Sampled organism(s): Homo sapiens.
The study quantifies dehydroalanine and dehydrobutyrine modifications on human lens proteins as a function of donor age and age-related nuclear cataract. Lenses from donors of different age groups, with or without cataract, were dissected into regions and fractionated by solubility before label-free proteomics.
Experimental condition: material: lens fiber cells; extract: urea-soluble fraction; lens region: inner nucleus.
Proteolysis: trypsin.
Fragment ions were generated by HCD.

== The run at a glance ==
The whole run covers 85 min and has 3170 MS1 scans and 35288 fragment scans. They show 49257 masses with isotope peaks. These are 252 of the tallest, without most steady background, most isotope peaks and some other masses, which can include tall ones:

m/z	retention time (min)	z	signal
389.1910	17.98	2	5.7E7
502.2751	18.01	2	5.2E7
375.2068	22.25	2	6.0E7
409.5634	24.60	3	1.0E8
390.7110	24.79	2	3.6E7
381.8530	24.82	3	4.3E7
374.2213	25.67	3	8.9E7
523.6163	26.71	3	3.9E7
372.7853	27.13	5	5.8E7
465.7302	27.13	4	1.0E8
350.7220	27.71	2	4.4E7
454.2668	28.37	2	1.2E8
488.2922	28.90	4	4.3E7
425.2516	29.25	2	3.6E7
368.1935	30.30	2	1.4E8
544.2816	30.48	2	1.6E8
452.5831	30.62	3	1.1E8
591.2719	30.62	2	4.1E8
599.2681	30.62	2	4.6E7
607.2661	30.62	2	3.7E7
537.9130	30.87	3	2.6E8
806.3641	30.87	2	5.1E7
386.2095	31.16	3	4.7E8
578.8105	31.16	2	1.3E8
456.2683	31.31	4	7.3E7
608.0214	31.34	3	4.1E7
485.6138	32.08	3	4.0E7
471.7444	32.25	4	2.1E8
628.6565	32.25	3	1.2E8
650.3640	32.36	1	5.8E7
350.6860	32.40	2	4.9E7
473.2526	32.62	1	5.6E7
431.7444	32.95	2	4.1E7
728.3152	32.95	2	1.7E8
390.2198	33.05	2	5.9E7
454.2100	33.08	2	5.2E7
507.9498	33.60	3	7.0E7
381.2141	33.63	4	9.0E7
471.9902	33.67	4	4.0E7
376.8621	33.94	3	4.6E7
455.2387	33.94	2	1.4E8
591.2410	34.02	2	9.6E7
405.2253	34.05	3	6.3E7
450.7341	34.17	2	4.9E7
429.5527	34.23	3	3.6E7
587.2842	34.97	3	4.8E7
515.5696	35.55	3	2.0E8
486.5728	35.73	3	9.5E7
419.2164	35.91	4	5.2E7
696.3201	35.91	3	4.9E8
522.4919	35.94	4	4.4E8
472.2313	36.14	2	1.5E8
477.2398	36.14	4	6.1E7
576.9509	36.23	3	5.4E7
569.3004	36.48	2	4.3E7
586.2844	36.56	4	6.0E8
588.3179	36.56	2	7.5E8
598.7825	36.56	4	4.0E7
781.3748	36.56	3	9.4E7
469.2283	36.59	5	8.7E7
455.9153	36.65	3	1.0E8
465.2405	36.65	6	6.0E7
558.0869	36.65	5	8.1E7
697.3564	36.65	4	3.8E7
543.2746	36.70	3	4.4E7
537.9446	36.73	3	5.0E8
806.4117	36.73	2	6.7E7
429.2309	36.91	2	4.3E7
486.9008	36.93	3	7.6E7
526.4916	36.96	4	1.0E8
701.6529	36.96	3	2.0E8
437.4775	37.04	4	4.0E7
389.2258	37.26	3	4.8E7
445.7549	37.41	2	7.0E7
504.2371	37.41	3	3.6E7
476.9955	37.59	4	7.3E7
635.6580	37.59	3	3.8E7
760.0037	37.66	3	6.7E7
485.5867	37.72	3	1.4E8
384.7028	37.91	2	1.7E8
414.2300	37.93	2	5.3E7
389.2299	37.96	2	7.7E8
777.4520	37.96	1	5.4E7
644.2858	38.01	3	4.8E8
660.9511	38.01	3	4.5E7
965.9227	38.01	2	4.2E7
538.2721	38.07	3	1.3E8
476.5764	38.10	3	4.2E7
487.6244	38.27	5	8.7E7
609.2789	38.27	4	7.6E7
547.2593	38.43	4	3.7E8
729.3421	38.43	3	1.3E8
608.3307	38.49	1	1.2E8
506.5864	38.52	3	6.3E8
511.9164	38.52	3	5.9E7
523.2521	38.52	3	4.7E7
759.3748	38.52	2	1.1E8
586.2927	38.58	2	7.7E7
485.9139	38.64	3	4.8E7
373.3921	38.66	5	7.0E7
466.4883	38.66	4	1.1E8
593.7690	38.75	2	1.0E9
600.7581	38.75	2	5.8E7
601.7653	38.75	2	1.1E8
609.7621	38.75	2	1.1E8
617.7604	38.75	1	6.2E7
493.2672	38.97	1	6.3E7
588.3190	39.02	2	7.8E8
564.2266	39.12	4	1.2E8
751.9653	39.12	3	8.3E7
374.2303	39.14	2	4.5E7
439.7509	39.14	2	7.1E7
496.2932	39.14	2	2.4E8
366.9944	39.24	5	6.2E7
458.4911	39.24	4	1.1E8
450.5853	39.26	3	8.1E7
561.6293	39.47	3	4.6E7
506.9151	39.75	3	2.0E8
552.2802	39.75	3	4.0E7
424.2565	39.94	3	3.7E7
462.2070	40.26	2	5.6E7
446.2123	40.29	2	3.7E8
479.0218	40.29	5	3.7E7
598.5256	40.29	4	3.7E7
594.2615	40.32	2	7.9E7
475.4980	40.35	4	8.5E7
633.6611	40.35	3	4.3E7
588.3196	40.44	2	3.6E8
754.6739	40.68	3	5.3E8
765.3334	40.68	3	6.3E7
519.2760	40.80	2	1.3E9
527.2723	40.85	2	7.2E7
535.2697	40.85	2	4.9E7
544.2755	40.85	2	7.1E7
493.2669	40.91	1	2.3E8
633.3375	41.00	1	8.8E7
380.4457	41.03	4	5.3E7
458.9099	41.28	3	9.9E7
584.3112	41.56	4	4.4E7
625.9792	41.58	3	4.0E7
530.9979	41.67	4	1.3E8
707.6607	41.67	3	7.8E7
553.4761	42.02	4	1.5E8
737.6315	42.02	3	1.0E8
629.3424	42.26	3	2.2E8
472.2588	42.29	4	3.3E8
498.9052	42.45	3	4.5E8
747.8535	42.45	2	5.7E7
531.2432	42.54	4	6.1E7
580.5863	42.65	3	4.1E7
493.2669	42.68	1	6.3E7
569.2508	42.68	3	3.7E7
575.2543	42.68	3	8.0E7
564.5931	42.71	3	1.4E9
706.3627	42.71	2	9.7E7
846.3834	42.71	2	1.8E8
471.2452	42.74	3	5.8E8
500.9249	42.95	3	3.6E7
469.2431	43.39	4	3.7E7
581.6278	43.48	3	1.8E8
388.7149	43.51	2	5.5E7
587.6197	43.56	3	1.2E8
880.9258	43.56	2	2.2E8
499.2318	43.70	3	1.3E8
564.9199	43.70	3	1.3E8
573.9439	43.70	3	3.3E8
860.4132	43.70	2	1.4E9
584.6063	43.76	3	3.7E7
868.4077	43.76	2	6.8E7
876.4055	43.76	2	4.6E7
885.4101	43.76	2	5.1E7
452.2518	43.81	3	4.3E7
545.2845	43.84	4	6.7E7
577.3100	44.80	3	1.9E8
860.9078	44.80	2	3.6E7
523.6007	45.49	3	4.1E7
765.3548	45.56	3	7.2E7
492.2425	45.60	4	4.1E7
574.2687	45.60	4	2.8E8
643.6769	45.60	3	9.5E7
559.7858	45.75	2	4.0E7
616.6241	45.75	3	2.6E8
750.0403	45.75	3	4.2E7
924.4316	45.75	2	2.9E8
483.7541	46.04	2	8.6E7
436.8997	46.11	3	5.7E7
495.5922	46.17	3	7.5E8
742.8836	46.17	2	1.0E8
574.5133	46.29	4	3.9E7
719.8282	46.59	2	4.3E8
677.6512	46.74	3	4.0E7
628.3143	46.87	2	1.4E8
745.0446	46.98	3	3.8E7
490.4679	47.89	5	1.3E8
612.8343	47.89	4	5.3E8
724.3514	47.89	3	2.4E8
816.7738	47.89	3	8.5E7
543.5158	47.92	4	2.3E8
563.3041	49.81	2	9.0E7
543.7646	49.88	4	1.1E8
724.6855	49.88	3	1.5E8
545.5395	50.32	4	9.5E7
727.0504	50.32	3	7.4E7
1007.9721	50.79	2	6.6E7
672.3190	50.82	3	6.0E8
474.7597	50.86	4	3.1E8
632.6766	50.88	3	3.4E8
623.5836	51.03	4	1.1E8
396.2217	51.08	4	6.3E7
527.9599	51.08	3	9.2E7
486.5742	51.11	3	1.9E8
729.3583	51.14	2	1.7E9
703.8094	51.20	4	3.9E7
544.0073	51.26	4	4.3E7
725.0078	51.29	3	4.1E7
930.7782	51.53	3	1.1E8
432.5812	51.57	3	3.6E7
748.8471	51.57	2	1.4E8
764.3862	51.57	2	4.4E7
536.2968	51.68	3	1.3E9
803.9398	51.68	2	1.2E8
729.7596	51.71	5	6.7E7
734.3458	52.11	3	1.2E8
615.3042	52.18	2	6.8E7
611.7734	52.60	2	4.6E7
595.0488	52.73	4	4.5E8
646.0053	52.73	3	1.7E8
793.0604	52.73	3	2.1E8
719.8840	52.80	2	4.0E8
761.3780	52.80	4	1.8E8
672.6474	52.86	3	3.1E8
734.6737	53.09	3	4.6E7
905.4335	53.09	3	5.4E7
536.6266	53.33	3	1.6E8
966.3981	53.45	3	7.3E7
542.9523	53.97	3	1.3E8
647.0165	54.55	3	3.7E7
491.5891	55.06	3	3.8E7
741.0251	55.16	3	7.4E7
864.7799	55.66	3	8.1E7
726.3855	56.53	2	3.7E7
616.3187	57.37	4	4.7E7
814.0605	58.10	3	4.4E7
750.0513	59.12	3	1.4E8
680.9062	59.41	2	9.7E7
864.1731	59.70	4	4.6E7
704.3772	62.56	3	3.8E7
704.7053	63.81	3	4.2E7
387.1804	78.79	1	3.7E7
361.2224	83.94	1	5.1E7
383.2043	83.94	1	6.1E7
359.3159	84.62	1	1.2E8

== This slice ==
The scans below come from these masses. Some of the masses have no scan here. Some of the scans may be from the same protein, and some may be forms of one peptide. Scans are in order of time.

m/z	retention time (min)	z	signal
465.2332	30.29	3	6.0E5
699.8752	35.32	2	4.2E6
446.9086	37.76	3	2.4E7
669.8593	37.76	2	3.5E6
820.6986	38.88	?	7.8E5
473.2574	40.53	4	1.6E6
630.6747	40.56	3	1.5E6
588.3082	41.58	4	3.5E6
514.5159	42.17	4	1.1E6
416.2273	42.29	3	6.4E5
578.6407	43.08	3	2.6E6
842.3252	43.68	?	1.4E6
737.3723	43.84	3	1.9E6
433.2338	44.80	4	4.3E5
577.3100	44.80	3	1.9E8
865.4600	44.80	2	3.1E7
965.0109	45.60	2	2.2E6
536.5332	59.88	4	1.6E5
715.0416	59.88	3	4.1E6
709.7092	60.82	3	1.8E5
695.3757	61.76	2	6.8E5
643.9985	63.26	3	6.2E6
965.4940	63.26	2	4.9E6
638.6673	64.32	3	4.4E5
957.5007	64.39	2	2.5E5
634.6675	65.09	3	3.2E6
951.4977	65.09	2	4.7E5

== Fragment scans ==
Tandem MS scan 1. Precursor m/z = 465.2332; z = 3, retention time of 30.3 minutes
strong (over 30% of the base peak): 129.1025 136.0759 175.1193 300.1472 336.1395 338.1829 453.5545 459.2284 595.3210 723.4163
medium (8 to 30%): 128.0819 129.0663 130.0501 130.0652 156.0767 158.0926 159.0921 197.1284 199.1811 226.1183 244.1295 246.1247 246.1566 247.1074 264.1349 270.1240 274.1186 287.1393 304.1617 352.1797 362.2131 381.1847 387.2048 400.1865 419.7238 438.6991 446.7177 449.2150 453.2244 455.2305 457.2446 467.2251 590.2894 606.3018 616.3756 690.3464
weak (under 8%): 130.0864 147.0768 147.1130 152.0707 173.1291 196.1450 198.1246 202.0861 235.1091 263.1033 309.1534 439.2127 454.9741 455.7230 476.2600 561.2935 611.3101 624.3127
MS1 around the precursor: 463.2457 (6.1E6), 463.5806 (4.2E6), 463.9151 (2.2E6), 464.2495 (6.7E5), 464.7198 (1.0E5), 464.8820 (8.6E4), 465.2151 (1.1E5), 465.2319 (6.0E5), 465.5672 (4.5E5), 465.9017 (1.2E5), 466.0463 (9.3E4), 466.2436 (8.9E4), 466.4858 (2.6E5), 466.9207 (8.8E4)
Sequence: QYLLDKKEYR with a calcium ion in place of two protons (+37.947 Da); the site is not settled (confidence 90%)
Fragment ions: 136.08 = Y immonium; 158.09 = y1-17; 175.12 = y1; 264.13 = a2; 274.12 = b2-18; 338.18 = y2; 362.21 = y5(2+); 387.20 = b3-18; 400.19 = b6(2+); 438.70 = y6(2+); 449.22 = y3-18; 455.23 = b7-18(2+); 455.72 = b7-17(2+); 459.23 = p-18(3+); 467.23 = y3; 595.32 = y4; 624.31 = y9-18(2+); 723.42 = y5

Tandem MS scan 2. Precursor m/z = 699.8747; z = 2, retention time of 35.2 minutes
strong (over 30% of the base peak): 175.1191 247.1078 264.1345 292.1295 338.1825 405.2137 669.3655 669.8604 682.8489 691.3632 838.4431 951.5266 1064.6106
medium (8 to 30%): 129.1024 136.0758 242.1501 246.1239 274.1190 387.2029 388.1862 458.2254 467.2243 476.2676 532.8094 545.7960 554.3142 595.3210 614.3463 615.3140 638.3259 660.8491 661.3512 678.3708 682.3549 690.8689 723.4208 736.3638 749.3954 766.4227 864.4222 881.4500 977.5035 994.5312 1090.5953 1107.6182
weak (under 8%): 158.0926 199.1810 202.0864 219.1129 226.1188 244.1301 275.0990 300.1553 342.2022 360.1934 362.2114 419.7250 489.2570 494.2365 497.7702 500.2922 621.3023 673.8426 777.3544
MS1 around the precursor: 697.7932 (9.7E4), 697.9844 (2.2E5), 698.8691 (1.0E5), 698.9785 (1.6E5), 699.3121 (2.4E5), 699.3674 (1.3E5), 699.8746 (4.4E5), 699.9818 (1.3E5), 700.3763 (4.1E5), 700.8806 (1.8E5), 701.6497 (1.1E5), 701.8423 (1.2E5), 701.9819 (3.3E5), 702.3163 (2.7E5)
Sequence: not identified

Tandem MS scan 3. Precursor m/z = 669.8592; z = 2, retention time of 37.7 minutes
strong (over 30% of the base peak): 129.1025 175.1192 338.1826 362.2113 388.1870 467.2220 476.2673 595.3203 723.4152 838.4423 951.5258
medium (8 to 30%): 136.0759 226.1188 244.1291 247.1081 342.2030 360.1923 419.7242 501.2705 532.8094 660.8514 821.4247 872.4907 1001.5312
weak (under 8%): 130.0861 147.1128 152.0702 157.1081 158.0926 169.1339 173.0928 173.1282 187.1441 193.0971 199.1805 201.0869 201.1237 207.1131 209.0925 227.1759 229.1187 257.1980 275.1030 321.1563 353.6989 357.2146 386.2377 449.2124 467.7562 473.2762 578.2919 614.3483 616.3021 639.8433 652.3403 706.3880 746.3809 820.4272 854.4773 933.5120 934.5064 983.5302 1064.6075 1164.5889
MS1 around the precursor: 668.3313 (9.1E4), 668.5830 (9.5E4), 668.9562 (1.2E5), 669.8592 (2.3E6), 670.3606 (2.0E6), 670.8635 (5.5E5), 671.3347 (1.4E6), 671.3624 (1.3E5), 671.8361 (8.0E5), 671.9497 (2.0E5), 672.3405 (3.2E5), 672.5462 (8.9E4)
Against scan 1, this peptide measures about 54.97 Da lighter. The peaks in common include that scan's y1, y2, y3, y4, y5 and y5(2+).
Sequence: [-17.0265]-QYLLDKKEYR (confidence 99%)
Fragment ions: 136.08 = Y immonium; 157.11 = y1-18; 158.09 = y1-17; 175.12 = y1; 199.18 = internal-LL-28; 201.12 = internal-LD-28; 227.18 = internal-LL; 229.12 = internal-LD; 244.13 = internal-DK; 247.11 = a2; 257.20 = internal-KK; 275.10 = b2; 321.16 = y2-17; 338.18 = y2; 342.20 = internal-LLD; 353.70 = y5-17(2+); 357.21 = internal-LDK; 360.19 = a3; 362.21 = y5(2+); 386.24 = internal-KKE; 388.19 = b3; 419.72 = y6(2+); 449.21 = y3-18; 467.22 = y3; 467.76 = y7-17(2+); 473.28 = a4; 476.27 = y7(2+); 501.27 = b4; 532.81 = y8(2+); 578.29 = y4-17; 595.32 = y4; 616.30 = b5; 660.85 = p-18(2+); 706.39 = y5-17; 723.42 = y5; 820.43 = y6-18; 838.44 = y6; 854.48 = b7-18; 872.49 = b7; 933.51 = y7-18; 934.51 = y7-17; 951.53 = y7; 1001.53 = b8; 1064.61 = y8; 1164.59 = b9

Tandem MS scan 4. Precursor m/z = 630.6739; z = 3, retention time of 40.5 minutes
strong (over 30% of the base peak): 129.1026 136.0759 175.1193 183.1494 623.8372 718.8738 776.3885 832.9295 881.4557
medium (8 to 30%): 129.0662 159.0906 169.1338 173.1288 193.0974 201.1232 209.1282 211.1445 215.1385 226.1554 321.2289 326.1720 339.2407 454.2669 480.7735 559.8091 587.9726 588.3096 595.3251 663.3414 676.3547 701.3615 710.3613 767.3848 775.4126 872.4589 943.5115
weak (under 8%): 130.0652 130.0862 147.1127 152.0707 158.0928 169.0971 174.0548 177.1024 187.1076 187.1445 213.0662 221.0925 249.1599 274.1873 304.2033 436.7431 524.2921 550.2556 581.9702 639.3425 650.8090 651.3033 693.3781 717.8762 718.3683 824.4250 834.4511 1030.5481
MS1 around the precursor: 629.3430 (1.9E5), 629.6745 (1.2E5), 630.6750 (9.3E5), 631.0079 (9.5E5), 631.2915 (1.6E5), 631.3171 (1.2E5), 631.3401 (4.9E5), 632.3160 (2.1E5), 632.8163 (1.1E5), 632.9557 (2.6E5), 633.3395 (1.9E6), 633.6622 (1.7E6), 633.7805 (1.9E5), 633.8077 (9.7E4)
Sequence: KPIDW[+3.9949]GAASPAVQSFRR (confidence 90%)
Fragment ions: 129.07 = internal-GA; 158.09 = y1-17; 159.09 = W immonium; 169.10 = internal-PA; 175.12 = y1; 183.15 = internal-PI-28; 209.13 = b2-17; 211.14 = internal-PI; 226.16 = b2; 321.23 = b3-18; 326.17 = internal-PID; 339.24 = b3; 454.27 = b4; 480.77 = y8(2+); 524.29 = y9(2+); 559.81 = y10(2+); 587.97 = y16(3+); 588.31 = y16(3+) 13C; 595.33 = y11(2+); 623.84 = y12(2+); 663.34 = b13(2+); 676.35 = y5-17; 693.38 = y5; 701.36 = b6; 710.36 = y13-17(2+); 718.87 = y13(2+); 767.38 = y14-18(2+); 776.39 = y14(2+); 832.93 = y15(2+); 872.46 = y16-18(2+); 881.46 = y16(2+); 943.51 = y8-17; 1030.55 = y9-17

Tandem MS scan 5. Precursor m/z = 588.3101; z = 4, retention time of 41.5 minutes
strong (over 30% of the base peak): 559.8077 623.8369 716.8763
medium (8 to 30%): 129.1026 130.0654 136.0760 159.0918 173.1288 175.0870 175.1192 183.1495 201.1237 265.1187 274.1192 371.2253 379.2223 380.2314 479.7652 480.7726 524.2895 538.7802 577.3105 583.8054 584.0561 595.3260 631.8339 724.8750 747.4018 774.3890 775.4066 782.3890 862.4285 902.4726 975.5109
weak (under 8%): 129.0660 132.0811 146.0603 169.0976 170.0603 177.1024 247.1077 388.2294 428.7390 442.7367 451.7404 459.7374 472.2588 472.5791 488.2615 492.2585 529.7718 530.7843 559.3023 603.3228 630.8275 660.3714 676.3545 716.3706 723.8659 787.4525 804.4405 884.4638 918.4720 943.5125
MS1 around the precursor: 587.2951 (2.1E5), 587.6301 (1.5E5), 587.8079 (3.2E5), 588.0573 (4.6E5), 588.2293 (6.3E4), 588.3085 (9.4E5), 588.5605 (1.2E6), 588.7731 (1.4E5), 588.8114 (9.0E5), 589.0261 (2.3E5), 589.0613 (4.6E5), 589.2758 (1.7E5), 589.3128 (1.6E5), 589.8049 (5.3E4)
Sequence: EYRKPIDW[+15.9949]GAASPAVQSFRR (confidence 35%)
Fragment ions: 129.07 = internal-GA; 136.08 = Y immonium; 159.09 = W immonium; 169.10 = internal-PA; 175.12 = y1; 265.12 = a2; 442.74 = b7-18(2+); 451.74 = b7(2+); 472.26 = y8-17(2+); 480.77 = y8(2+); 524.29 = y9(2+); 559.30 = b4-18; 559.81 = y10(2+); 577.31 = b4; 583.81 = p-18(4+); 584.06 = p-17(4+); 595.33 = y11(2+); 623.84 = y12(2+); 676.35 = y5-17; 724.88 = y13(2+); 782.39 = y14(2+); 787.45 = b6; 884.46 = b7-18; 902.47 = b7; 943.51 = y8-17

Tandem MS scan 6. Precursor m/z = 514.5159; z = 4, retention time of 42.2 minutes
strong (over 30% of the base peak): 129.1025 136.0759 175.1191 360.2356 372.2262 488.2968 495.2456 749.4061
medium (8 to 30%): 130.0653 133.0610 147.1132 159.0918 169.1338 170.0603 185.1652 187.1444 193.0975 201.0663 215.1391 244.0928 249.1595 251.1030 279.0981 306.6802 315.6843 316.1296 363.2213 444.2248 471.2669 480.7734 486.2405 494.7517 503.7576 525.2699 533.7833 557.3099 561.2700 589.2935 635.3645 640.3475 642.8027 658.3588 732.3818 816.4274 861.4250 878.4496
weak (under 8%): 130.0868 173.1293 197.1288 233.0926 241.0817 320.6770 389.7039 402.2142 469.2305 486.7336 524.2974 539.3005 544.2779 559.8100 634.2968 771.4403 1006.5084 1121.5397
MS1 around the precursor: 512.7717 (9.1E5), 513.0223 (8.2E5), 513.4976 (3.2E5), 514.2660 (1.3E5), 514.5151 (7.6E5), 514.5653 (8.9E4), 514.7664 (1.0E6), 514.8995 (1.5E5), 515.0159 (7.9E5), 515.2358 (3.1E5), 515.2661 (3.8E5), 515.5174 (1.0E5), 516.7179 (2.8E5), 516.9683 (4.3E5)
Sequence: no peptide assigned

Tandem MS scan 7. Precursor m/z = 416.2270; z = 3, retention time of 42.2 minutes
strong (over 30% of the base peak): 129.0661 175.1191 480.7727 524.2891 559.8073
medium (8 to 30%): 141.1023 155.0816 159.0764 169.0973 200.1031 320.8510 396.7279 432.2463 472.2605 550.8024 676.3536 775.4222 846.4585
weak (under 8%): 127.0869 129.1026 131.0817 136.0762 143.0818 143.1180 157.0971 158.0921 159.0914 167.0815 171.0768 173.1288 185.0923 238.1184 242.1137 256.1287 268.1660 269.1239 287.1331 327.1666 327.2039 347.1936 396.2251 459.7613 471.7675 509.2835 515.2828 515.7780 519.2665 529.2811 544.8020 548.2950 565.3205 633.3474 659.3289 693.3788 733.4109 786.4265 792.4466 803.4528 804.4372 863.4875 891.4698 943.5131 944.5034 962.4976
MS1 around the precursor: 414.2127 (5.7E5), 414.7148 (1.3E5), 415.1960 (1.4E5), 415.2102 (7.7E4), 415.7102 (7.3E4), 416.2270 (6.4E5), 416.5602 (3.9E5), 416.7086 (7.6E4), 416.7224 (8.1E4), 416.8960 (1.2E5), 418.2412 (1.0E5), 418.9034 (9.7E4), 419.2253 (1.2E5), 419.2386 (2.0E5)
Against scan 4, this peptide measures about 643.34 Da lighter. Recurring here: scan 4's y1, y5, y8(2+), y9(2+) and y10(2+).
Sequence: GAASPAVQSFRR (confidence 99%)
Fragment ions: 129.07 = b2; 131.08 = internal-AS-28; 141.10 = internal-PA-28; 143.08 = internal-AA; 157.10 = internal-SP-28; 158.09 = y1-17; 159.08 = internal-AS; 167.08 = internal-SP-18; 169.10 = internal-PA; 175.12 = y1; 185.09 = internal-SP; 200.10 = b3; 238.12 = internal-ASP-18; 256.13 = internal-ASP; 268.17 = internal-PAV; 269.12 = b4-18; 287.13 = b4; 327.17 = internal-AASP; 347.19 = y5(2+); 396.23 = internal-PAVQ; 396.73 = y6(2+); 432.25 = y7(2+); 471.77 = y8-18(2+); 472.26 = y8-17(2+); 480.77 = y8(2+); 515.28 = y9-18(2+); 515.78 = y9-17(2+); 519.27 = internal-QSFR; 524.29 = y9(2+); 548.30 = y4-17; 550.80 = y10-18(2+); 559.81 = y10(2+); 565.32 = y4; 676.35 = y5-17; 693.38 = y5; 775.42 = y6-17; 792.45 = y6; 846.46 = y7-17; 863.49 = y7; 943.51 = y8-17

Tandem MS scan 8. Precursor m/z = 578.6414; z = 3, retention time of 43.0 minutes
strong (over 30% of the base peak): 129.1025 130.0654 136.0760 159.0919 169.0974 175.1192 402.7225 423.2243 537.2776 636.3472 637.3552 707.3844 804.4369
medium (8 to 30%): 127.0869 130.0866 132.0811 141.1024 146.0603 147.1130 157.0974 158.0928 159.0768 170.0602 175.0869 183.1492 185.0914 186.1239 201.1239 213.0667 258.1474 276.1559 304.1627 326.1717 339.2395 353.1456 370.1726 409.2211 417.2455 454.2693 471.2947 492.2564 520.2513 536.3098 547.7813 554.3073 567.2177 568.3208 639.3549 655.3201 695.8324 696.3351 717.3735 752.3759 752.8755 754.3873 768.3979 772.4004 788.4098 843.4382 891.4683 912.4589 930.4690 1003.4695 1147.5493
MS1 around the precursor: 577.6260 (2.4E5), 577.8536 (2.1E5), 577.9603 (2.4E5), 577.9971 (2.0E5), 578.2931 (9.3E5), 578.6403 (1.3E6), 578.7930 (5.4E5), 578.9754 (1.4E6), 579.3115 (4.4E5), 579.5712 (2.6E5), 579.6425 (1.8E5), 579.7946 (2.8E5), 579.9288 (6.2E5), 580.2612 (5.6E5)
Compared with scan 4, this peptide measures about 156.10 Da lighter. Recurring here: scan 4's b3, b4 and y1. Shifted by that mass, divided by the ion's charge: that scan's y5 to 537.28 (y4 here), y8(2+) to 402.72 (y7(2+) here).
Sequence: KPIDW[+3.9949]GAASPAVQSFR (confidence 85%)
Fragment ions: 141.10 = internal-PA-28; 157.10 = internal-SP-28; 158.09 = y1-17; 159.08 = internal-AS; 159.09 = W immonium; 169.10 = internal-PA; 175.12 = y1; 185.09 = internal-SP; 326.17 = internal-PID; 339.24 = b3; 402.72 = y7(2+); 409.22 = y3; 454.27 = b4; 520.25 = y4-17; 537.28 = y4; 636.35 = y5; 707.38 = y6; 754.39 = b7-18; 772.40 = b7; 804.44 = y7; 843.44 = b8; 891.47 = y8; 912.46 = b9-18; 930.47 = b9

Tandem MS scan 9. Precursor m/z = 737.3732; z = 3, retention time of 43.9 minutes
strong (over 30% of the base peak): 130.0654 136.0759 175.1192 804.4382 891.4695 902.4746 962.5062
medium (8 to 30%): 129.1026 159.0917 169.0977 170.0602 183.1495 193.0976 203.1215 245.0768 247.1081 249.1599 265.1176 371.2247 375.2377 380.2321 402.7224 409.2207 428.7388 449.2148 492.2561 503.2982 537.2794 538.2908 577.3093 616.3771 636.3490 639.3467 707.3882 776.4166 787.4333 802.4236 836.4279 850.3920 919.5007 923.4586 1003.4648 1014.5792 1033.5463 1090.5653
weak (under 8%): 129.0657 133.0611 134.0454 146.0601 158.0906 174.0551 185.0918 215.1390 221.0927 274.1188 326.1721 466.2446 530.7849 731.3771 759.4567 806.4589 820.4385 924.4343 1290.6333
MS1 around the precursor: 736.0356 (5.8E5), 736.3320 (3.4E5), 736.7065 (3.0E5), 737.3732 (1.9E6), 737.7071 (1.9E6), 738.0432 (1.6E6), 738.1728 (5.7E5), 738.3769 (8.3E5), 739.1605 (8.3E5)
Against scan 8, this peptide measures about 476.20 Da heavier. Shared peaks include scan 8's y1, y3, y4, y5, y6, y7, y7(2+) and y8.
Sequence: EYRKPIDW[+31.9898]GAASPAVQSFR (confidence 90%)
Fragment ions: 129.07 = internal-GA; 136.08 = Y immonium; 158.09 = y1-17; 159.09 = W immonium; 169.10 = internal-PA; 175.12 = y1; 185.09 = internal-SP; 265.12 = a2; 326.17 = internal-PID; 402.72 = y7(2+); 409.22 = y3; 449.21 = b3; 537.28 = y4; 577.31 = b4; 636.35 = y5; 707.39 = y6; 804.44 = y7; 891.47 = y8; 902.47 = b7; 962.51 = y9; 1033.55 = y10; 1090.57 = y11; 1290.63 = y12-18

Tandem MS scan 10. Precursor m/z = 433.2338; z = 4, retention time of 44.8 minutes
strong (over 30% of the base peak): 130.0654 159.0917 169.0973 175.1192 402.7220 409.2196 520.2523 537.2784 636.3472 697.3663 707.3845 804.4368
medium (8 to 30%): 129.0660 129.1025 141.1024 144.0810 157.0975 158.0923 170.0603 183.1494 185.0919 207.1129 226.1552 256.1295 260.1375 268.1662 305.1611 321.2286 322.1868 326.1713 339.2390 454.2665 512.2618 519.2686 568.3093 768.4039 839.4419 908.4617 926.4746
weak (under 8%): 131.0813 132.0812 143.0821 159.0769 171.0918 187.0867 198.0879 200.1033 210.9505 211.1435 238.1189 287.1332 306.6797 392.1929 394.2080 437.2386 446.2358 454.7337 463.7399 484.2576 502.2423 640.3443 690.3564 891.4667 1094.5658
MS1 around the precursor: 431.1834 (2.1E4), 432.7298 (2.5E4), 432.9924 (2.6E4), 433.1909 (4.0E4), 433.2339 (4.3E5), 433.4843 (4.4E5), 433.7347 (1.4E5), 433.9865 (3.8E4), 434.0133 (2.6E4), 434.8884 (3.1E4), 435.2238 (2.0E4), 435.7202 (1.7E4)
Compared with scan 8, this peptide measures about 4.00 Da lighter. The peaks in common include that scan's y1, y3, y4, y5, y6, y7, y7(2+) and y8. Shifted by that mass: that scan's b7 to 768.40, b8 to 839.44, b9 to 926.47.
Sequence: KPIDWGAASPAVQSFR (confidence 99%)
Fragment ions: 129.07 = internal-GA; 131.08 = internal-AS-28; 141.10 = internal-PA-28; 143.08 = internal-AA; 157.10 = internal-SP-28; 158.09 = y1-17; 159.08 = internal-AS; 159.09 = W immonium; 169.10 = internal-PA; 175.12 = y1; 183.15 = internal-PI-28; 185.09 = internal-SP; 200.10 = internal-GAA; 211.14 = internal-PI; 226.16 = b2; 238.12 = internal-ASP-18; 256.13 = internal-ASP; 260.14 = y4-18(2+); 268.17 = internal-PAV; 287.13 = internal-GAAS; 305.16 = y2-17; 321.23 = b3-18; 322.19 = y2; 326.17 = internal-PID; 339.24 = b3; 392.19 = y3-17; 394.21 = y7-17(2+); 402.72 = y7(2+); 409.22 = y3; 437.24 = b4-17; 446.24 = y8(2+); 454.27 = b4; 454.73 = b9-18(2+); 463.74 = b9(2+); 512.26 = b10(2+); 519.27 = y4-18; 520.25 = y4-17; 537.28 = y4; 636.35 = y5; 640.34 = b5; 690.36 = y6-17; 697.37 = b6; 707.38 = y6; 768.40 = b7; 804.44 = y7; 839.44 = b8; 891.47 = y8; 908.46 = b9-18; 926.47 = b9; 1094.57 = b11

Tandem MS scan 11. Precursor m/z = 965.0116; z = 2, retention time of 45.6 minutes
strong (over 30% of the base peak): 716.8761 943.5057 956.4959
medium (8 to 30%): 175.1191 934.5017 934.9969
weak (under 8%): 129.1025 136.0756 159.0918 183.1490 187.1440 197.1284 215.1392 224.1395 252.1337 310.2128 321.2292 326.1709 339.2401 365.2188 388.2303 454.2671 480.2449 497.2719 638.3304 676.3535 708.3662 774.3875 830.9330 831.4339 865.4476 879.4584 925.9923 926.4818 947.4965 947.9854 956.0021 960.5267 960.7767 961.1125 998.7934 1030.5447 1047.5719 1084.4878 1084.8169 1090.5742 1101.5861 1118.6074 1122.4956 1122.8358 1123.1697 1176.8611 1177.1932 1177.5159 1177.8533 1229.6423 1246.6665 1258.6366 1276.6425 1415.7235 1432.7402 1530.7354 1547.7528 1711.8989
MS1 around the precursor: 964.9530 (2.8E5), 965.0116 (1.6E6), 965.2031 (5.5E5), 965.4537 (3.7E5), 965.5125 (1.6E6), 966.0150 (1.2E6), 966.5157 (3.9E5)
Sequence: K[+43.0058]PIDWGAASPAVQSFRR (confidence 60%); else [+43.0058]-KPIDWGAASPAVQSFRR (confidence 25%)
The doubt is over which residue is modified.
Fragment ions, assuming the first: 159.09 = W immonium; 175.12 = y1; 252.13 = b2-17; 326.17 = internal-PID; 365.22 = b3-17; 480.24 = b4-17; 497.27 = b4; 676.35 = y5-17; 708.37 = y13-17(2+); 716.88 = y13(2+); 774.39 = y14(2+); 830.93 = y15(2+); 831.43 = y15(2+) 13C; 879.46 = y16(2+); 943.51 = y8-17; 956.00 = p-18(2+); 956.50 = p-17(2+); 1030.54 = y9-17; 1047.57 = y9; 1101.59 = y10-17; 1118.61 = y10; 1229.64 = y12-17; 1246.67 = y12; 1415.72 = y13-17; 1432.74 = y13; 1530.74 = y14-17

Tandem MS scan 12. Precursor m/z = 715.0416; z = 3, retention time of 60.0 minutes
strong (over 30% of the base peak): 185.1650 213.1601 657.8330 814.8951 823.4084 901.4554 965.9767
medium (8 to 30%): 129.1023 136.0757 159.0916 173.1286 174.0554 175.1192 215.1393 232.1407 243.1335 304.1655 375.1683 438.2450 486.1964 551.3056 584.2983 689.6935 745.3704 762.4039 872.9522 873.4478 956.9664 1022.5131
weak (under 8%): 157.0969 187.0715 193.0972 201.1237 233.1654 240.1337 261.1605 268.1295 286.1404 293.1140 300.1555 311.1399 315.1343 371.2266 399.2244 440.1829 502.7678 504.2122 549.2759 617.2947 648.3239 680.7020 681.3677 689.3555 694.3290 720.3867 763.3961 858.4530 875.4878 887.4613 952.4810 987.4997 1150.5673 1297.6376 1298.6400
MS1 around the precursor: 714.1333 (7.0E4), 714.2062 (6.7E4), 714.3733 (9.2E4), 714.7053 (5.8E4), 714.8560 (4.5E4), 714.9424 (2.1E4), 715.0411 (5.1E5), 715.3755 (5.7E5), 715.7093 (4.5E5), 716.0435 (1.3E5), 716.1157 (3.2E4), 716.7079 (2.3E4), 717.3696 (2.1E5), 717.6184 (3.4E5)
Sequence: VLEGVW[+31.9898]IFYELPNYRGR (confidence 90%)
Fragment ions: 129.10 = internal-GV-28; 136.08 = Y immonium; 157.10 = internal-GV; 159.09 = W immonium; 175.12 = y1; 185.17 = a2; 187.07 = internal-EG; 213.16 = b2; 215.14 = internal-LE-28; 232.14 = y2; 233.17 = internal-IF-28; 243.13 = internal-LE; 261.16 = internal-IF; 268.13 = internal-EGV-18; 286.14 = internal-EGV; 293.11 = internal-YE; 300.16 = internal-LEG; 311.14 = internal-FY; 371.23 = a4; 375.17 = internal-GVW[+31.9898]; 399.22 = b4; 438.25 = y7(2+); 440.18 = internal-FYE; 502.77 = y8(2+); 504.21 = internal-EGVW[+31.9898]; 551.31 = y4; 584.30 = y9(2+); 648.32 = y5-17; 657.83 = y10(2+); 745.37 = y6-17; 762.40 = y6; 814.90 = y12-17(2+); 823.41 = y12(2+); 858.45 = y7-17; 872.95 = y13(2+); 873.45 = y13(2+) 13C; 875.49 = y7; 901.46 = y14(2+); 956.97 = y15-18(2+); 965.98 = y15(2+); 987.50 = y8-17; 1022.51 = y16(2+); 1150.57 = y9-17; 1297.64 = y10-17; 1298.64 = y10-17 13C

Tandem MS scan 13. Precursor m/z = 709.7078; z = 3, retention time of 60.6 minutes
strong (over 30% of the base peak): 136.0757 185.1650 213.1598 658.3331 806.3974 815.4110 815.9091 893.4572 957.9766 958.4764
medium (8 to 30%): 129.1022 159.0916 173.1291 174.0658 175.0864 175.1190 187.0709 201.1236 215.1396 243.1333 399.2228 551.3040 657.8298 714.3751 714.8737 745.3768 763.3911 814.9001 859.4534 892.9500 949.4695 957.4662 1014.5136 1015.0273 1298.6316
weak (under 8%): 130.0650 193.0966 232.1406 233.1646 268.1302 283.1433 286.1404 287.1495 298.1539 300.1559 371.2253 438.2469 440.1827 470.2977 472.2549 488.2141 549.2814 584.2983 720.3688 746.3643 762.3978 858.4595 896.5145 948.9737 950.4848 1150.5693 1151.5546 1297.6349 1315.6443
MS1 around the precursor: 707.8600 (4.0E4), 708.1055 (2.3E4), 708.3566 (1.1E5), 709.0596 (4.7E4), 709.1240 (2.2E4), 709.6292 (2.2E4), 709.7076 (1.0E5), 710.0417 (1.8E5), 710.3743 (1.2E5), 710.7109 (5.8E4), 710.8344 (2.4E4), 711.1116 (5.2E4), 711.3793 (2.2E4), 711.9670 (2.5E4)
Compared with scan 12, this peptide measures about 16.00 Da lighter. Shared peaks include scan 12's b4, y1, y2, y4, y6, y7(2+), y9(2+) and y10(2+). Moved by the same mass, divided by the ion's charge: scan 12's y12(2+) to 815.41, y14(2+) to 893.46, y15(2+) to 957.98, y16(2+) to 1014.51.
Sequence: VLEGVW[+15.9949]IFYELPNYRGR (confidence 90%)
Fragment ions: 136.08 = Y immonium; 159.09 = W immonium; 175.12 = y1; 185.17 = a2; 187.07 = internal-EG; 213.16 = b2; 215.14 = internal-LE-28; 232.14 = y2; 243.13 = internal-LE; 268.13 = internal-EGV-18; 286.14 = internal-EGV; 300.16 = internal-LEG; 371.23 = a4; 399.22 = b4; 438.25 = y7(2+); 440.18 = internal-FYE; 472.25 = internal-GVW[+15.9949]I; 488.21 = internal-EGVW[+15.9949]; 551.30 = y4; 584.30 = y9(2+); 657.83 = y10(2+); 658.33 = y10(2+) 13C; 714.38 = y11(2+); 745.38 = y6-17; 762.40 = y6; 815.41 = y12(2+); 815.91 = y12(2+) 13C; 858.46 = y7-17; 893.46 = y14(2+); 948.97 = y15-18(2+); 949.47 = y15-17(2+); 957.98 = y15(2+); 958.48 = y15(2+) 13C; 1014.51 = y16(2+); 1150.57 = y9-17; 1297.63 = y10-17

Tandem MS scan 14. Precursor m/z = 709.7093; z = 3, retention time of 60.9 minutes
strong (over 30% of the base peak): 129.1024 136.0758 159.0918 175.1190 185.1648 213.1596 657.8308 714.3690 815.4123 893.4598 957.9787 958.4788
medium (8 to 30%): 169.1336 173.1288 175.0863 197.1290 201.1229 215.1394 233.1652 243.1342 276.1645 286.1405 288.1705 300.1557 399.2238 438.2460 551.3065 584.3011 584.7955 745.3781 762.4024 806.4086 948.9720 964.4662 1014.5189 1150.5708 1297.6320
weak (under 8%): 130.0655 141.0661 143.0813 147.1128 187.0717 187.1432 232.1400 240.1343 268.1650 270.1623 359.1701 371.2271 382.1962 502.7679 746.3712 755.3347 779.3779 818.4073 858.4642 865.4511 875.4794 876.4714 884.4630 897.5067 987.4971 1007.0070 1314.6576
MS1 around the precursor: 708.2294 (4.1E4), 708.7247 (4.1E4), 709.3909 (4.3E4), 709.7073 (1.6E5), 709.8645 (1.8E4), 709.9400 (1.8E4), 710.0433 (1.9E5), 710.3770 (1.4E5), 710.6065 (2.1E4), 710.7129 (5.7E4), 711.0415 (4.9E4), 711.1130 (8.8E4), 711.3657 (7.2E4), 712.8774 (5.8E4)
Same precursor as scan 13 and at about the same time. The peaks in common include scan 13's y7(2+), y9(2+), y10(2+), y11(2+), y12(2+), y14(2+), y15(2+) and y16(2+).
Sequence: VLEGVW[+15.9949]IFYELPNYRGR (confidence 90%)
Fragment ions: 136.08 = Y immonium; 159.09 = W immonium; 175.12 = y1; 185.16 = a2; 187.07 = internal-EG; 213.16 = b2; 215.14 = internal-LE-28; 232.14 = y2; 243.13 = internal-LE; 286.14 = internal-EGV; 300.16 = internal-LEG; 359.17 = internal-GVW[+15.9949]; 371.23 = a4; 399.22 = b4; 438.25 = y7(2+); 502.77 = y8(2+); 551.31 = y4; 584.30 = y9(2+); 657.83 = y10(2+); 714.37 = y11(2+); 745.38 = y6-17; 762.40 = y6; 806.41 = y12-18(2+); 815.41 = y12(2+); 858.46 = y7-17; 875.48 = y7; 893.46 = y14(2+); 948.97 = y15-18(2+); 957.98 = y15(2+); 958.48 = y15(2+) 13C; 987.50 = y8-17; 1014.52 = y16(2+); 1150.57 = y9-17; 1297.63 = y10-17; 1314.66 = y10

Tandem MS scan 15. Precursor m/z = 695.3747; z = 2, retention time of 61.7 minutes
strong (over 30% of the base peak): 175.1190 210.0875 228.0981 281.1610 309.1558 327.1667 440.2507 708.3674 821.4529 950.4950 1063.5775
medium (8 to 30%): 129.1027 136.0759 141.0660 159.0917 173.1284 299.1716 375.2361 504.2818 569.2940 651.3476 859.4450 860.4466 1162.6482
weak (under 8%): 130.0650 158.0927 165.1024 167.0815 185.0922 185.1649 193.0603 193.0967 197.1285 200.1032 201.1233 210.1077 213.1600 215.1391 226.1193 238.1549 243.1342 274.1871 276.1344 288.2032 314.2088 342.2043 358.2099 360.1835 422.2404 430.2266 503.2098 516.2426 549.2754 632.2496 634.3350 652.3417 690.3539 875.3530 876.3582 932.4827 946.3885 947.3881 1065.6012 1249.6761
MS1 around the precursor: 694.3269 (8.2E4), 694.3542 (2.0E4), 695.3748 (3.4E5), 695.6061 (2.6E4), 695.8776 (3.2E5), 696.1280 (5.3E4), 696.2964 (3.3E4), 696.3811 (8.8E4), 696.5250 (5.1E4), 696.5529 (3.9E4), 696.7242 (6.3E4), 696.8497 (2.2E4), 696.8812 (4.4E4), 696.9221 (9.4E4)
Sequence: [+43.0058]-SPVLEKSSM[+15.9949]PKK (confidence 40%)
Fragment ions: 129.10 = y1-18; 185.16 = internal-VL-28; 197.13 = internal-PV; 200.10 = a2; 210.09 = b2-18; 213.16 = internal-VL; 215.14 = internal-LE-28; 228.10 = b2; 243.13 = internal-LE; 299.17 = a3; 309.16 = b3-18; 327.17 = b3; 342.20 = internal-VLE; 422.24 = b4-18; 440.25 = b4; 549.28 = b10-18(2+); 569.29 = b5; 821.45 = y7; 932.48 = y8-18; 950.50 = y8; 1063.58 = y9; 1162.65 = y10

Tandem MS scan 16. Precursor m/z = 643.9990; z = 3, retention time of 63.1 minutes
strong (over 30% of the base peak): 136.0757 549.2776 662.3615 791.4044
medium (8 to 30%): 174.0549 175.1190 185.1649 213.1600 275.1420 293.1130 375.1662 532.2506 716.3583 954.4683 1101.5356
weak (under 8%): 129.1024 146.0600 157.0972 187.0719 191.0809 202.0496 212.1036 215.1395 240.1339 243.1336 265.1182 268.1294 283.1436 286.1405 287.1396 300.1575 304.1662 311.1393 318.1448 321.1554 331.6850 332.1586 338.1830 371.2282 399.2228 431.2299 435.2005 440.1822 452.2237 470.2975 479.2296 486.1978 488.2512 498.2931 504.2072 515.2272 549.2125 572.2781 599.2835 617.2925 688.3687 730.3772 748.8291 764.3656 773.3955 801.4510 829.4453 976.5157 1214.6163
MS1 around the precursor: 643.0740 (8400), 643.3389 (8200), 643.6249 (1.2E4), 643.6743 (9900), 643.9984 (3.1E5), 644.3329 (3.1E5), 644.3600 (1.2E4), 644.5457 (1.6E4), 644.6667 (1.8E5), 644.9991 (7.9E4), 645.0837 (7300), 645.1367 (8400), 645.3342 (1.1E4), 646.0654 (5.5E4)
Compared with scan 12, this peptide measures about 213.13 Da lighter. The peaks in common include scan 12's b2, b4 and y1. Moved by the same mass, divided by the ion's charge: scan 12's y4 to 338.18 (y2 here), y6 to 549.28 (y4 here), y7 to 662.36 (y5 here), y7(2+) to 331.69 (y5(2+) here).
Sequence: VLEGVW[+31.9898]IFYELPNYR (confidence 90%)
Fragment ions: 129.10 = internal-GV-28; 136.08 = Y immonium; 157.10 = internal-GV; 175.12 = y1; 185.16 = a2; 187.07 = internal-EG; 212.10 = internal-PN; 213.16 = b2; 215.14 = internal-LE-28; 243.13 = internal-LE; 265.12 = internal-YE-28; 268.13 = internal-EGV-18; 275.14 = y4(2+); 283.14 = internal-FY-28; 286.14 = internal-EGV; 293.11 = internal-YE; 300.16 = internal-LEG; 304.17 = internal-W[+31.9898]I-28; 311.14 = internal-FY; 318.14 = internal-VW[+31.9898]; 321.16 = y2-17; 331.69 = y5(2+); 332.16 = internal-W[+31.9898]I; 338.18 = y2; 371.23 = a4; 375.17 = internal-GVW[+31.9898]; 399.22 = b4; 431.23 = internal-VW[+31.9898]I; 435.20 = y3-17; 440.18 = internal-FYE; 452.22 = y3; 470.30 = a5; 479.23 = internal-W[+31.9898]IF; 488.25 = internal-GVW[+31.9898]I; 498.29 = b5; 504.21 = internal-EGVW[+31.9898]; 532.25 = y4-17; 549.28 = y4; 662.36 = y5; 688.37 = a6; 716.36 = b6; 773.40 = y6-18; 791.40 = y6; 801.45 = a7; 829.45 = b7; 954.47 = y7; 976.52 = b8; 1101.54 = y8; 1214.62 = y9

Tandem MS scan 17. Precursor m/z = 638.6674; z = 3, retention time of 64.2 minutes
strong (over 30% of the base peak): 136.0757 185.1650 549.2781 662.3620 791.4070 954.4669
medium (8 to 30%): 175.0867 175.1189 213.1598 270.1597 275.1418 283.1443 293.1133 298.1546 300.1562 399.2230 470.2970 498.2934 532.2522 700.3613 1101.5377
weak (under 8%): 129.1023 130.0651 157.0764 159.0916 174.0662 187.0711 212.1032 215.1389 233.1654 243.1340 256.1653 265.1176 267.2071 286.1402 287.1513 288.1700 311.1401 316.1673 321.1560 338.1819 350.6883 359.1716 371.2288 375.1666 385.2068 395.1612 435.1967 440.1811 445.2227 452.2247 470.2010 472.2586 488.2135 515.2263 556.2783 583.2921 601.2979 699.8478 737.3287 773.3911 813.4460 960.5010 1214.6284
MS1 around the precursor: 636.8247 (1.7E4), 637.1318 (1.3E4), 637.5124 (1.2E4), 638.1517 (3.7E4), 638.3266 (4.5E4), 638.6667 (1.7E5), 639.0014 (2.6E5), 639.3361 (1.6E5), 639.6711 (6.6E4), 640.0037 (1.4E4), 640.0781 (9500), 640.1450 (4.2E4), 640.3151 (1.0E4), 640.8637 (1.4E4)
Against scan 13, this peptide measures about 213.12 Da lighter. The peaks in common include that scan's b2, b4 and y1. Moved by the same mass: scan 13's y4 to 338.18 (y2 here), y6 to 549.28 (y4 here).
Sequence: VLEGVW[+15.9949]IFYELPNYR (confidence 90%)
Fragment ions: 136.08 = Y immonium; 159.09 = W immonium; 175.12 = y1; 185.17 = a2; 187.07 = internal-EG; 212.10 = internal-PN; 213.16 = b2; 215.14 = internal-LE-28; 243.13 = internal-LE; 265.12 = internal-YE-28; 275.14 = y4(2+); 283.14 = internal-FY-28; 286.14 = internal-EGV; 288.17 = internal-W[+15.9949]I-28; 293.11 = internal-YE; 300.16 = internal-LEG; 311.14 = internal-FY; 316.17 = internal-W[+15.9949]I; 321.16 = y2-17; 338.18 = y2; 359.17 = internal-GVW[+15.9949]; 371.23 = a4; 375.17 = internal-PNY; 399.22 = b4; 435.20 = y3-17; 440.18 = internal-FYE; 452.22 = y3; 470.30 = a5; 472.26 = internal-GVW[+15.9949]I; 488.21 = internal-EGVW[+15.9949]; 498.29 = b5; 532.25 = y4-17; 549.28 = y4; 662.36 = y5; 699.85 = y10-18(2+); 700.36 = b6; 773.39 = y6-18; 791.41 = y6; 813.45 = b7; 954.47 = y7; 1101.54 = y8; 1214.63 = y9

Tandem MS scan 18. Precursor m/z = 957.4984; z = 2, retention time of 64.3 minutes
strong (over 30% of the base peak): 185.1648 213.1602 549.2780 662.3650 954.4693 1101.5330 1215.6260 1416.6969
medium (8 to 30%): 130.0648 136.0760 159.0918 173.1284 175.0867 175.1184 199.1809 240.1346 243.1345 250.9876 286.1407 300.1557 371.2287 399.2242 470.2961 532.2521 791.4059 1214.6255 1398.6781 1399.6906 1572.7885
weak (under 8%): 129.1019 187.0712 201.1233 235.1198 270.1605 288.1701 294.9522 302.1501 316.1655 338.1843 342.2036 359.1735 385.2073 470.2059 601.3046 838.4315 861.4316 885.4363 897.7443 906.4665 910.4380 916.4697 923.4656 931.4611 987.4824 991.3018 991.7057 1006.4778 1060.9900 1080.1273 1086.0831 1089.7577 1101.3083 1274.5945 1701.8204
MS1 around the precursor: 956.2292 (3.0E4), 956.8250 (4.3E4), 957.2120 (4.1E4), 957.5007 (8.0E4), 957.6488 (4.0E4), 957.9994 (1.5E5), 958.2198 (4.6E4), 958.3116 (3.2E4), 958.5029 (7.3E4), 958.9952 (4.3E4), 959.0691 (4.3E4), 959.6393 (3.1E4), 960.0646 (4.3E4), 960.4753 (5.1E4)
The same neutral mass as scan 17, at another charge and at about the same time. Recurring here: that scan's y1, y2, y4, y5, y6, y7, y8 and y9.
Sequence: VLEGVW[+15.9949]IFYELPNYR (confidence 90%)
Fragment ions: 136.08 = Y immonium; 159.09 = W immonium; 175.12 = y1; 185.16 = a2; 187.07 = internal-EG; 213.16 = b2; 243.13 = internal-LE; 286.14 = internal-EGV; 288.17 = internal-W[+15.9949]I-28; 300.16 = internal-LEG; 302.15 = internal-VW[+15.9949]; 316.17 = internal-W[+15.9949]I; 338.18 = y2; 342.20 = b3; 359.17 = internal-GVW[+15.9949]; 371.23 = a4; 399.22 = b4; 532.25 = y4-17; 549.28 = y4; 662.37 = y5; 791.41 = y6; 954.47 = y7; 1101.53 = y8; 1214.63 = y9; 1215.63 = y9 13C; 1398.68 = y10-18; 1399.69 = y10-18 13C; 1416.70 = y10; 1572.79 = y12; 1701.82 = y13

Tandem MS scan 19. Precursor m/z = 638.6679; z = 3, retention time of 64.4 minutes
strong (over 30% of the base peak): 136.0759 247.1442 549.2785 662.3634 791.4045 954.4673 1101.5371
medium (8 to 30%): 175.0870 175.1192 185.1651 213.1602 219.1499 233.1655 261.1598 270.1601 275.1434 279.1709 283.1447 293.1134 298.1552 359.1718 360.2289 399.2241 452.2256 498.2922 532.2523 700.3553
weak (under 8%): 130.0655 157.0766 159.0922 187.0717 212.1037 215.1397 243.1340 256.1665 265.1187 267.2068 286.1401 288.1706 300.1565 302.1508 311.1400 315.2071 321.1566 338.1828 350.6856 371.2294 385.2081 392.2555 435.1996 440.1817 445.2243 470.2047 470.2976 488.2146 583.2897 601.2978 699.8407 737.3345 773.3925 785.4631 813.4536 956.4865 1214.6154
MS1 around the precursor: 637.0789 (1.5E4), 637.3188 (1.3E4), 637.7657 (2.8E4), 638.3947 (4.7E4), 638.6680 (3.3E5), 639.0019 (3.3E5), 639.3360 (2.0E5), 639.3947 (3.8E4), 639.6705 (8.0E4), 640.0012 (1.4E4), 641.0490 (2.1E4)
Same neutral mass as scan 18, in a different charge state and at about the same time. The peaks in common include that scan's y1, y2, y4, y5, y6, y7, y8 and y9.
Sequence: VLEGVW[+15.9949]IFYELPNYR (confidence 90%)
Fragment ions: 136.08 = Y immonium; 159.09 = W immonium; 175.12 = y1; 185.17 = a2; 187.07 = internal-EG; 212.10 = internal-PN; 213.16 = b2; 215.14 = internal-LE-28; 233.17 = internal-IF-28; 243.13 = internal-LE; 261.16 = internal-IF; 265.12 = internal-YE-28; 275.14 = y4(2+); 283.14 = internal-FY-28; 286.14 = internal-EGV; 293.11 = internal-YE; 300.16 = internal-LEG; 302.15 = internal-VW[+15.9949]; 311.14 = internal-FY; 321.16 = y2-17; 338.18 = y2; 359.17 = internal-GVW[+15.9949]; 371.23 = a4; 399.22 = b4; 435.20 = y3-17; 440.18 = internal-FYE; 452.23 = y3; 470.30 = a5; 488.21 = internal-EGVW[+15.9949]; 498.29 = b5; 532.25 = y4-17; 549.28 = y4; 662.36 = y5; 699.84 = y10-18(2+); 773.39 = y6-18; 791.40 = y6; 813.45 = b7; 954.47 = y7; 1101.54 = y8; 1214.62 = y9

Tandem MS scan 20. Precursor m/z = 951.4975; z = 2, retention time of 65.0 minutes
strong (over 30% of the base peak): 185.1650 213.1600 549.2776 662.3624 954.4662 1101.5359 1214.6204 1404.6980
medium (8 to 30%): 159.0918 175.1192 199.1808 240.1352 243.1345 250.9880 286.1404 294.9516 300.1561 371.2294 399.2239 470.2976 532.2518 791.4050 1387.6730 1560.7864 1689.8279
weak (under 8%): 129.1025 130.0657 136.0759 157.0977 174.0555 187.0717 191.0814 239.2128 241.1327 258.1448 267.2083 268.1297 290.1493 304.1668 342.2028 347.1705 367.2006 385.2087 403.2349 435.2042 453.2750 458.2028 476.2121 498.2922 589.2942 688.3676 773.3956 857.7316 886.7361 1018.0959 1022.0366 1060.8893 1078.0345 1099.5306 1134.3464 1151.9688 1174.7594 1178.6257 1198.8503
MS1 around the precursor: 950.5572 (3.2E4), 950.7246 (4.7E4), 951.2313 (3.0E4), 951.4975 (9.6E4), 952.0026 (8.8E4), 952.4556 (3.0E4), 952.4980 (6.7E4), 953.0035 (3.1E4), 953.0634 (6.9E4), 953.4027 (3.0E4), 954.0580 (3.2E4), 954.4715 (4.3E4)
Compared with scan 17, the neutral mass is about 12.00 Da lighter. Shared peaks include that scan's b5, y1, y4, y5, y6, y7, y8 and y9. Moved by the same mass: that scan's b6 to 688.37.
Sequence: VLEGVW[+3.9949]IFYELPNYR (confidence 90%)
Fragment ions: 129.10 = internal-GV-28; 136.08 = Y immonium; 157.10 = internal-GV; 159.09 = W immonium; 175.12 = y1; 185.17 = a2; 187.07 = internal-EG; 213.16 = b2; 243.13 = internal-LE; 268.13 = internal-EGV-18; 286.14 = internal-EGV; 290.15 = internal-VW[+3.9949]; 300.16 = internal-LEG; 304.17 = internal-W[+3.9949]I; 342.20 = b3; 347.17 = internal-GVW[+3.9949]; 371.23 = a4; 399.22 = b4; 403.23 = internal-VW[+3.9949]I; 470.30 = a5; 476.21 = internal-EGVW[+3.9949]; 498.29 = b5; 532.25 = y4-17; 549.28 = y4; 662.36 = y5; 688.37 = b6; 773.40 = y6-18; 791.41 = y6; 954.47 = y7; 1101.54 = y8; 1214.62 = y9; 1387.67 = y10-17; 1404.70 = y10; 1560.79 = y12; 1689.83 = y13

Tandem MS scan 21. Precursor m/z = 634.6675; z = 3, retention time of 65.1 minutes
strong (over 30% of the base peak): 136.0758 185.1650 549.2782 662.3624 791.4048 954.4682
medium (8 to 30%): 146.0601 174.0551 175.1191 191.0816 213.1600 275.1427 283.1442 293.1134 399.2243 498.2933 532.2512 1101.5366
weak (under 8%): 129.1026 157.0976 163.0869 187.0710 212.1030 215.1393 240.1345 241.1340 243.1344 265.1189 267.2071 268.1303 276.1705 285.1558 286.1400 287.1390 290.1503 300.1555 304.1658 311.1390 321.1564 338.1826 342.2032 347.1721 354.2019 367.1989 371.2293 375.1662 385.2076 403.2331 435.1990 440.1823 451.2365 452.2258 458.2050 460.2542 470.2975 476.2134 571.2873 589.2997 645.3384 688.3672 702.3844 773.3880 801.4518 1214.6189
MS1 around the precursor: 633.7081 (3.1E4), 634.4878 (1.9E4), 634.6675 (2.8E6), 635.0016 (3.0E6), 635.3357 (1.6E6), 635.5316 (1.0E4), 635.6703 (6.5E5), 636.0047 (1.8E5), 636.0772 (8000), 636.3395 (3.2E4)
The same neutral mass as scan 20, in a different charge state and at about the same time. Recurring here: scan 20's b6, y1, y4, y5, y6, y7, y8 and y9.
Sequence: VLEGVW[+3.9949]IFYELPNYR (confidence 90%)
Fragment ions: 129.10 = internal-GV-28; 136.08 = Y immonium; 157.10 = internal-GV; 175.12 = y1; 185.17 = a2; 187.07 = internal-EG; 212.10 = internal-PN; 213.16 = b2; 215.14 = internal-LE-28; 243.13 = internal-LE; 265.12 = internal-YE-28; 268.13 = internal-EGV-18; 275.14 = y4(2+); 276.17 = internal-W[+3.9949]I-28; 283.14 = internal-FY-28; 286.14 = internal-EGV; 290.15 = internal-VW[+3.9949]; 293.11 = internal-YE; 300.16 = internal-LEG; 304.17 = internal-W[+3.9949]I; 311.14 = internal-FY; 321.16 = y2-17; 338.18 = y2; 342.20 = b3; 347.17 = internal-GVW[+3.9949]; 371.23 = a4; 375.17 = internal-PNY; 399.22 = b4; 403.23 = internal-VW[+3.9949]I; 435.20 = y3-17; 440.18 = internal-FYE; 451.24 = internal-W[+3.9949]IF; 452.23 = y3; 460.25 = internal-GVW[+3.9949]I; 470.30 = a5; 476.21 = internal-EGVW[+3.9949]; 498.29 = b5; 532.25 = y4-17; 549.28 = y4; 645.34 = y5-17; 662.36 = y5; 688.37 = b6; 773.39 = y6-18; 791.40 = y6; 801.45 = b7; 954.47 = y7; 1101.54 = y8; 1214.62 = y9

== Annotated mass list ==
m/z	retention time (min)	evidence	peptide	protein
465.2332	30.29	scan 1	QYLLDKKEYR and a calcium ion in place of two protons (+37.947 Da), position not fixed by the fragments	CRYGS
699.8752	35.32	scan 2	unassigned	-
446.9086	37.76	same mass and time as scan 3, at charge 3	[-17.0265]-QYLLDKKEYR	CRYGS
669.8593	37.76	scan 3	[-17.0265]-QYLLDKKEYR	CRYGS
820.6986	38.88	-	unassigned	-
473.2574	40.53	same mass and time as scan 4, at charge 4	KPIDW[+3.9949]GAASPAVQSFRR	CRYGS
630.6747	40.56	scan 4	KPIDW[+3.9949]GAASPAVQSFRR	CRYGS
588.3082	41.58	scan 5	EYRKPIDW[+15.9949]GAASPAVQSFRR (only a guess)	CRYGS, if the peptide is right
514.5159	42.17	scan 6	unassigned	-
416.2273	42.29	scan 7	GAASPAVQSFRR	CRYGS
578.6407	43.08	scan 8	KPIDW[+3.9949]GAASPAVQSFR	CRYGS
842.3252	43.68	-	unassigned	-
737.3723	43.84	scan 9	EYRKPIDW[+31.9898]GAASPAVQSFR	CRYGS
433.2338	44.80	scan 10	KPIDWGAASPAVQSFR	CRYGS
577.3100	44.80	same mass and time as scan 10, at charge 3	KPIDWGAASPAVQSFR	CRYGS
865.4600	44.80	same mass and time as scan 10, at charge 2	KPIDWGAASPAVQSFR	CRYGS
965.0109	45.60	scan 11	K[+43.0058]PIDWGAASPAVQSFRR (site uncertain)	CRYGS
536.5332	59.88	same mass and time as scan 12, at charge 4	VLEGVW[+31.9898]IFYELPNYRGR	CRYGS
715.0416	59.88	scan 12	VLEGVW[+31.9898]IFYELPNYRGR	CRYGS
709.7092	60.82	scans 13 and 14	VLEGVW[+15.9949]IFYELPNYRGR	CRYGS
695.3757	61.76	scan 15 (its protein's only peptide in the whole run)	[+43.0058]-SPVLEKSSM[+15.9949]PKK (only a guess)	LAD1, if the peptide is right (rests on one peptide)
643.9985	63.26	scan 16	VLEGVW[+31.9898]IFYELPNYR	CRYGS
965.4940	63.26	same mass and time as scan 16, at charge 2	VLEGVW[+31.9898]IFYELPNYR	CRYGS
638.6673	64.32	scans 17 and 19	VLEGVW[+15.9949]IFYELPNYR	CRYGS
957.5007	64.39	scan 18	VLEGVW[+15.9949]IFYELPNYR	CRYGS
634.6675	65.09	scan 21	VLEGVW[+3.9949]IFYELPNYR	CRYGS
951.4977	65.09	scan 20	VLEGVW[+3.9949]IFYELPNYR	CRYGS

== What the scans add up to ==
- Scans 1, 3, 4, 7, 8, 9, 10, 11, 12, 13, 14, 16, 17, 18, 19, 20 and 21: 7 peptides of Gamma-crystallin S (CRYGS, P22914). These scans cover residues 132-175 of its 178 residues. Scan 5 may belong here too.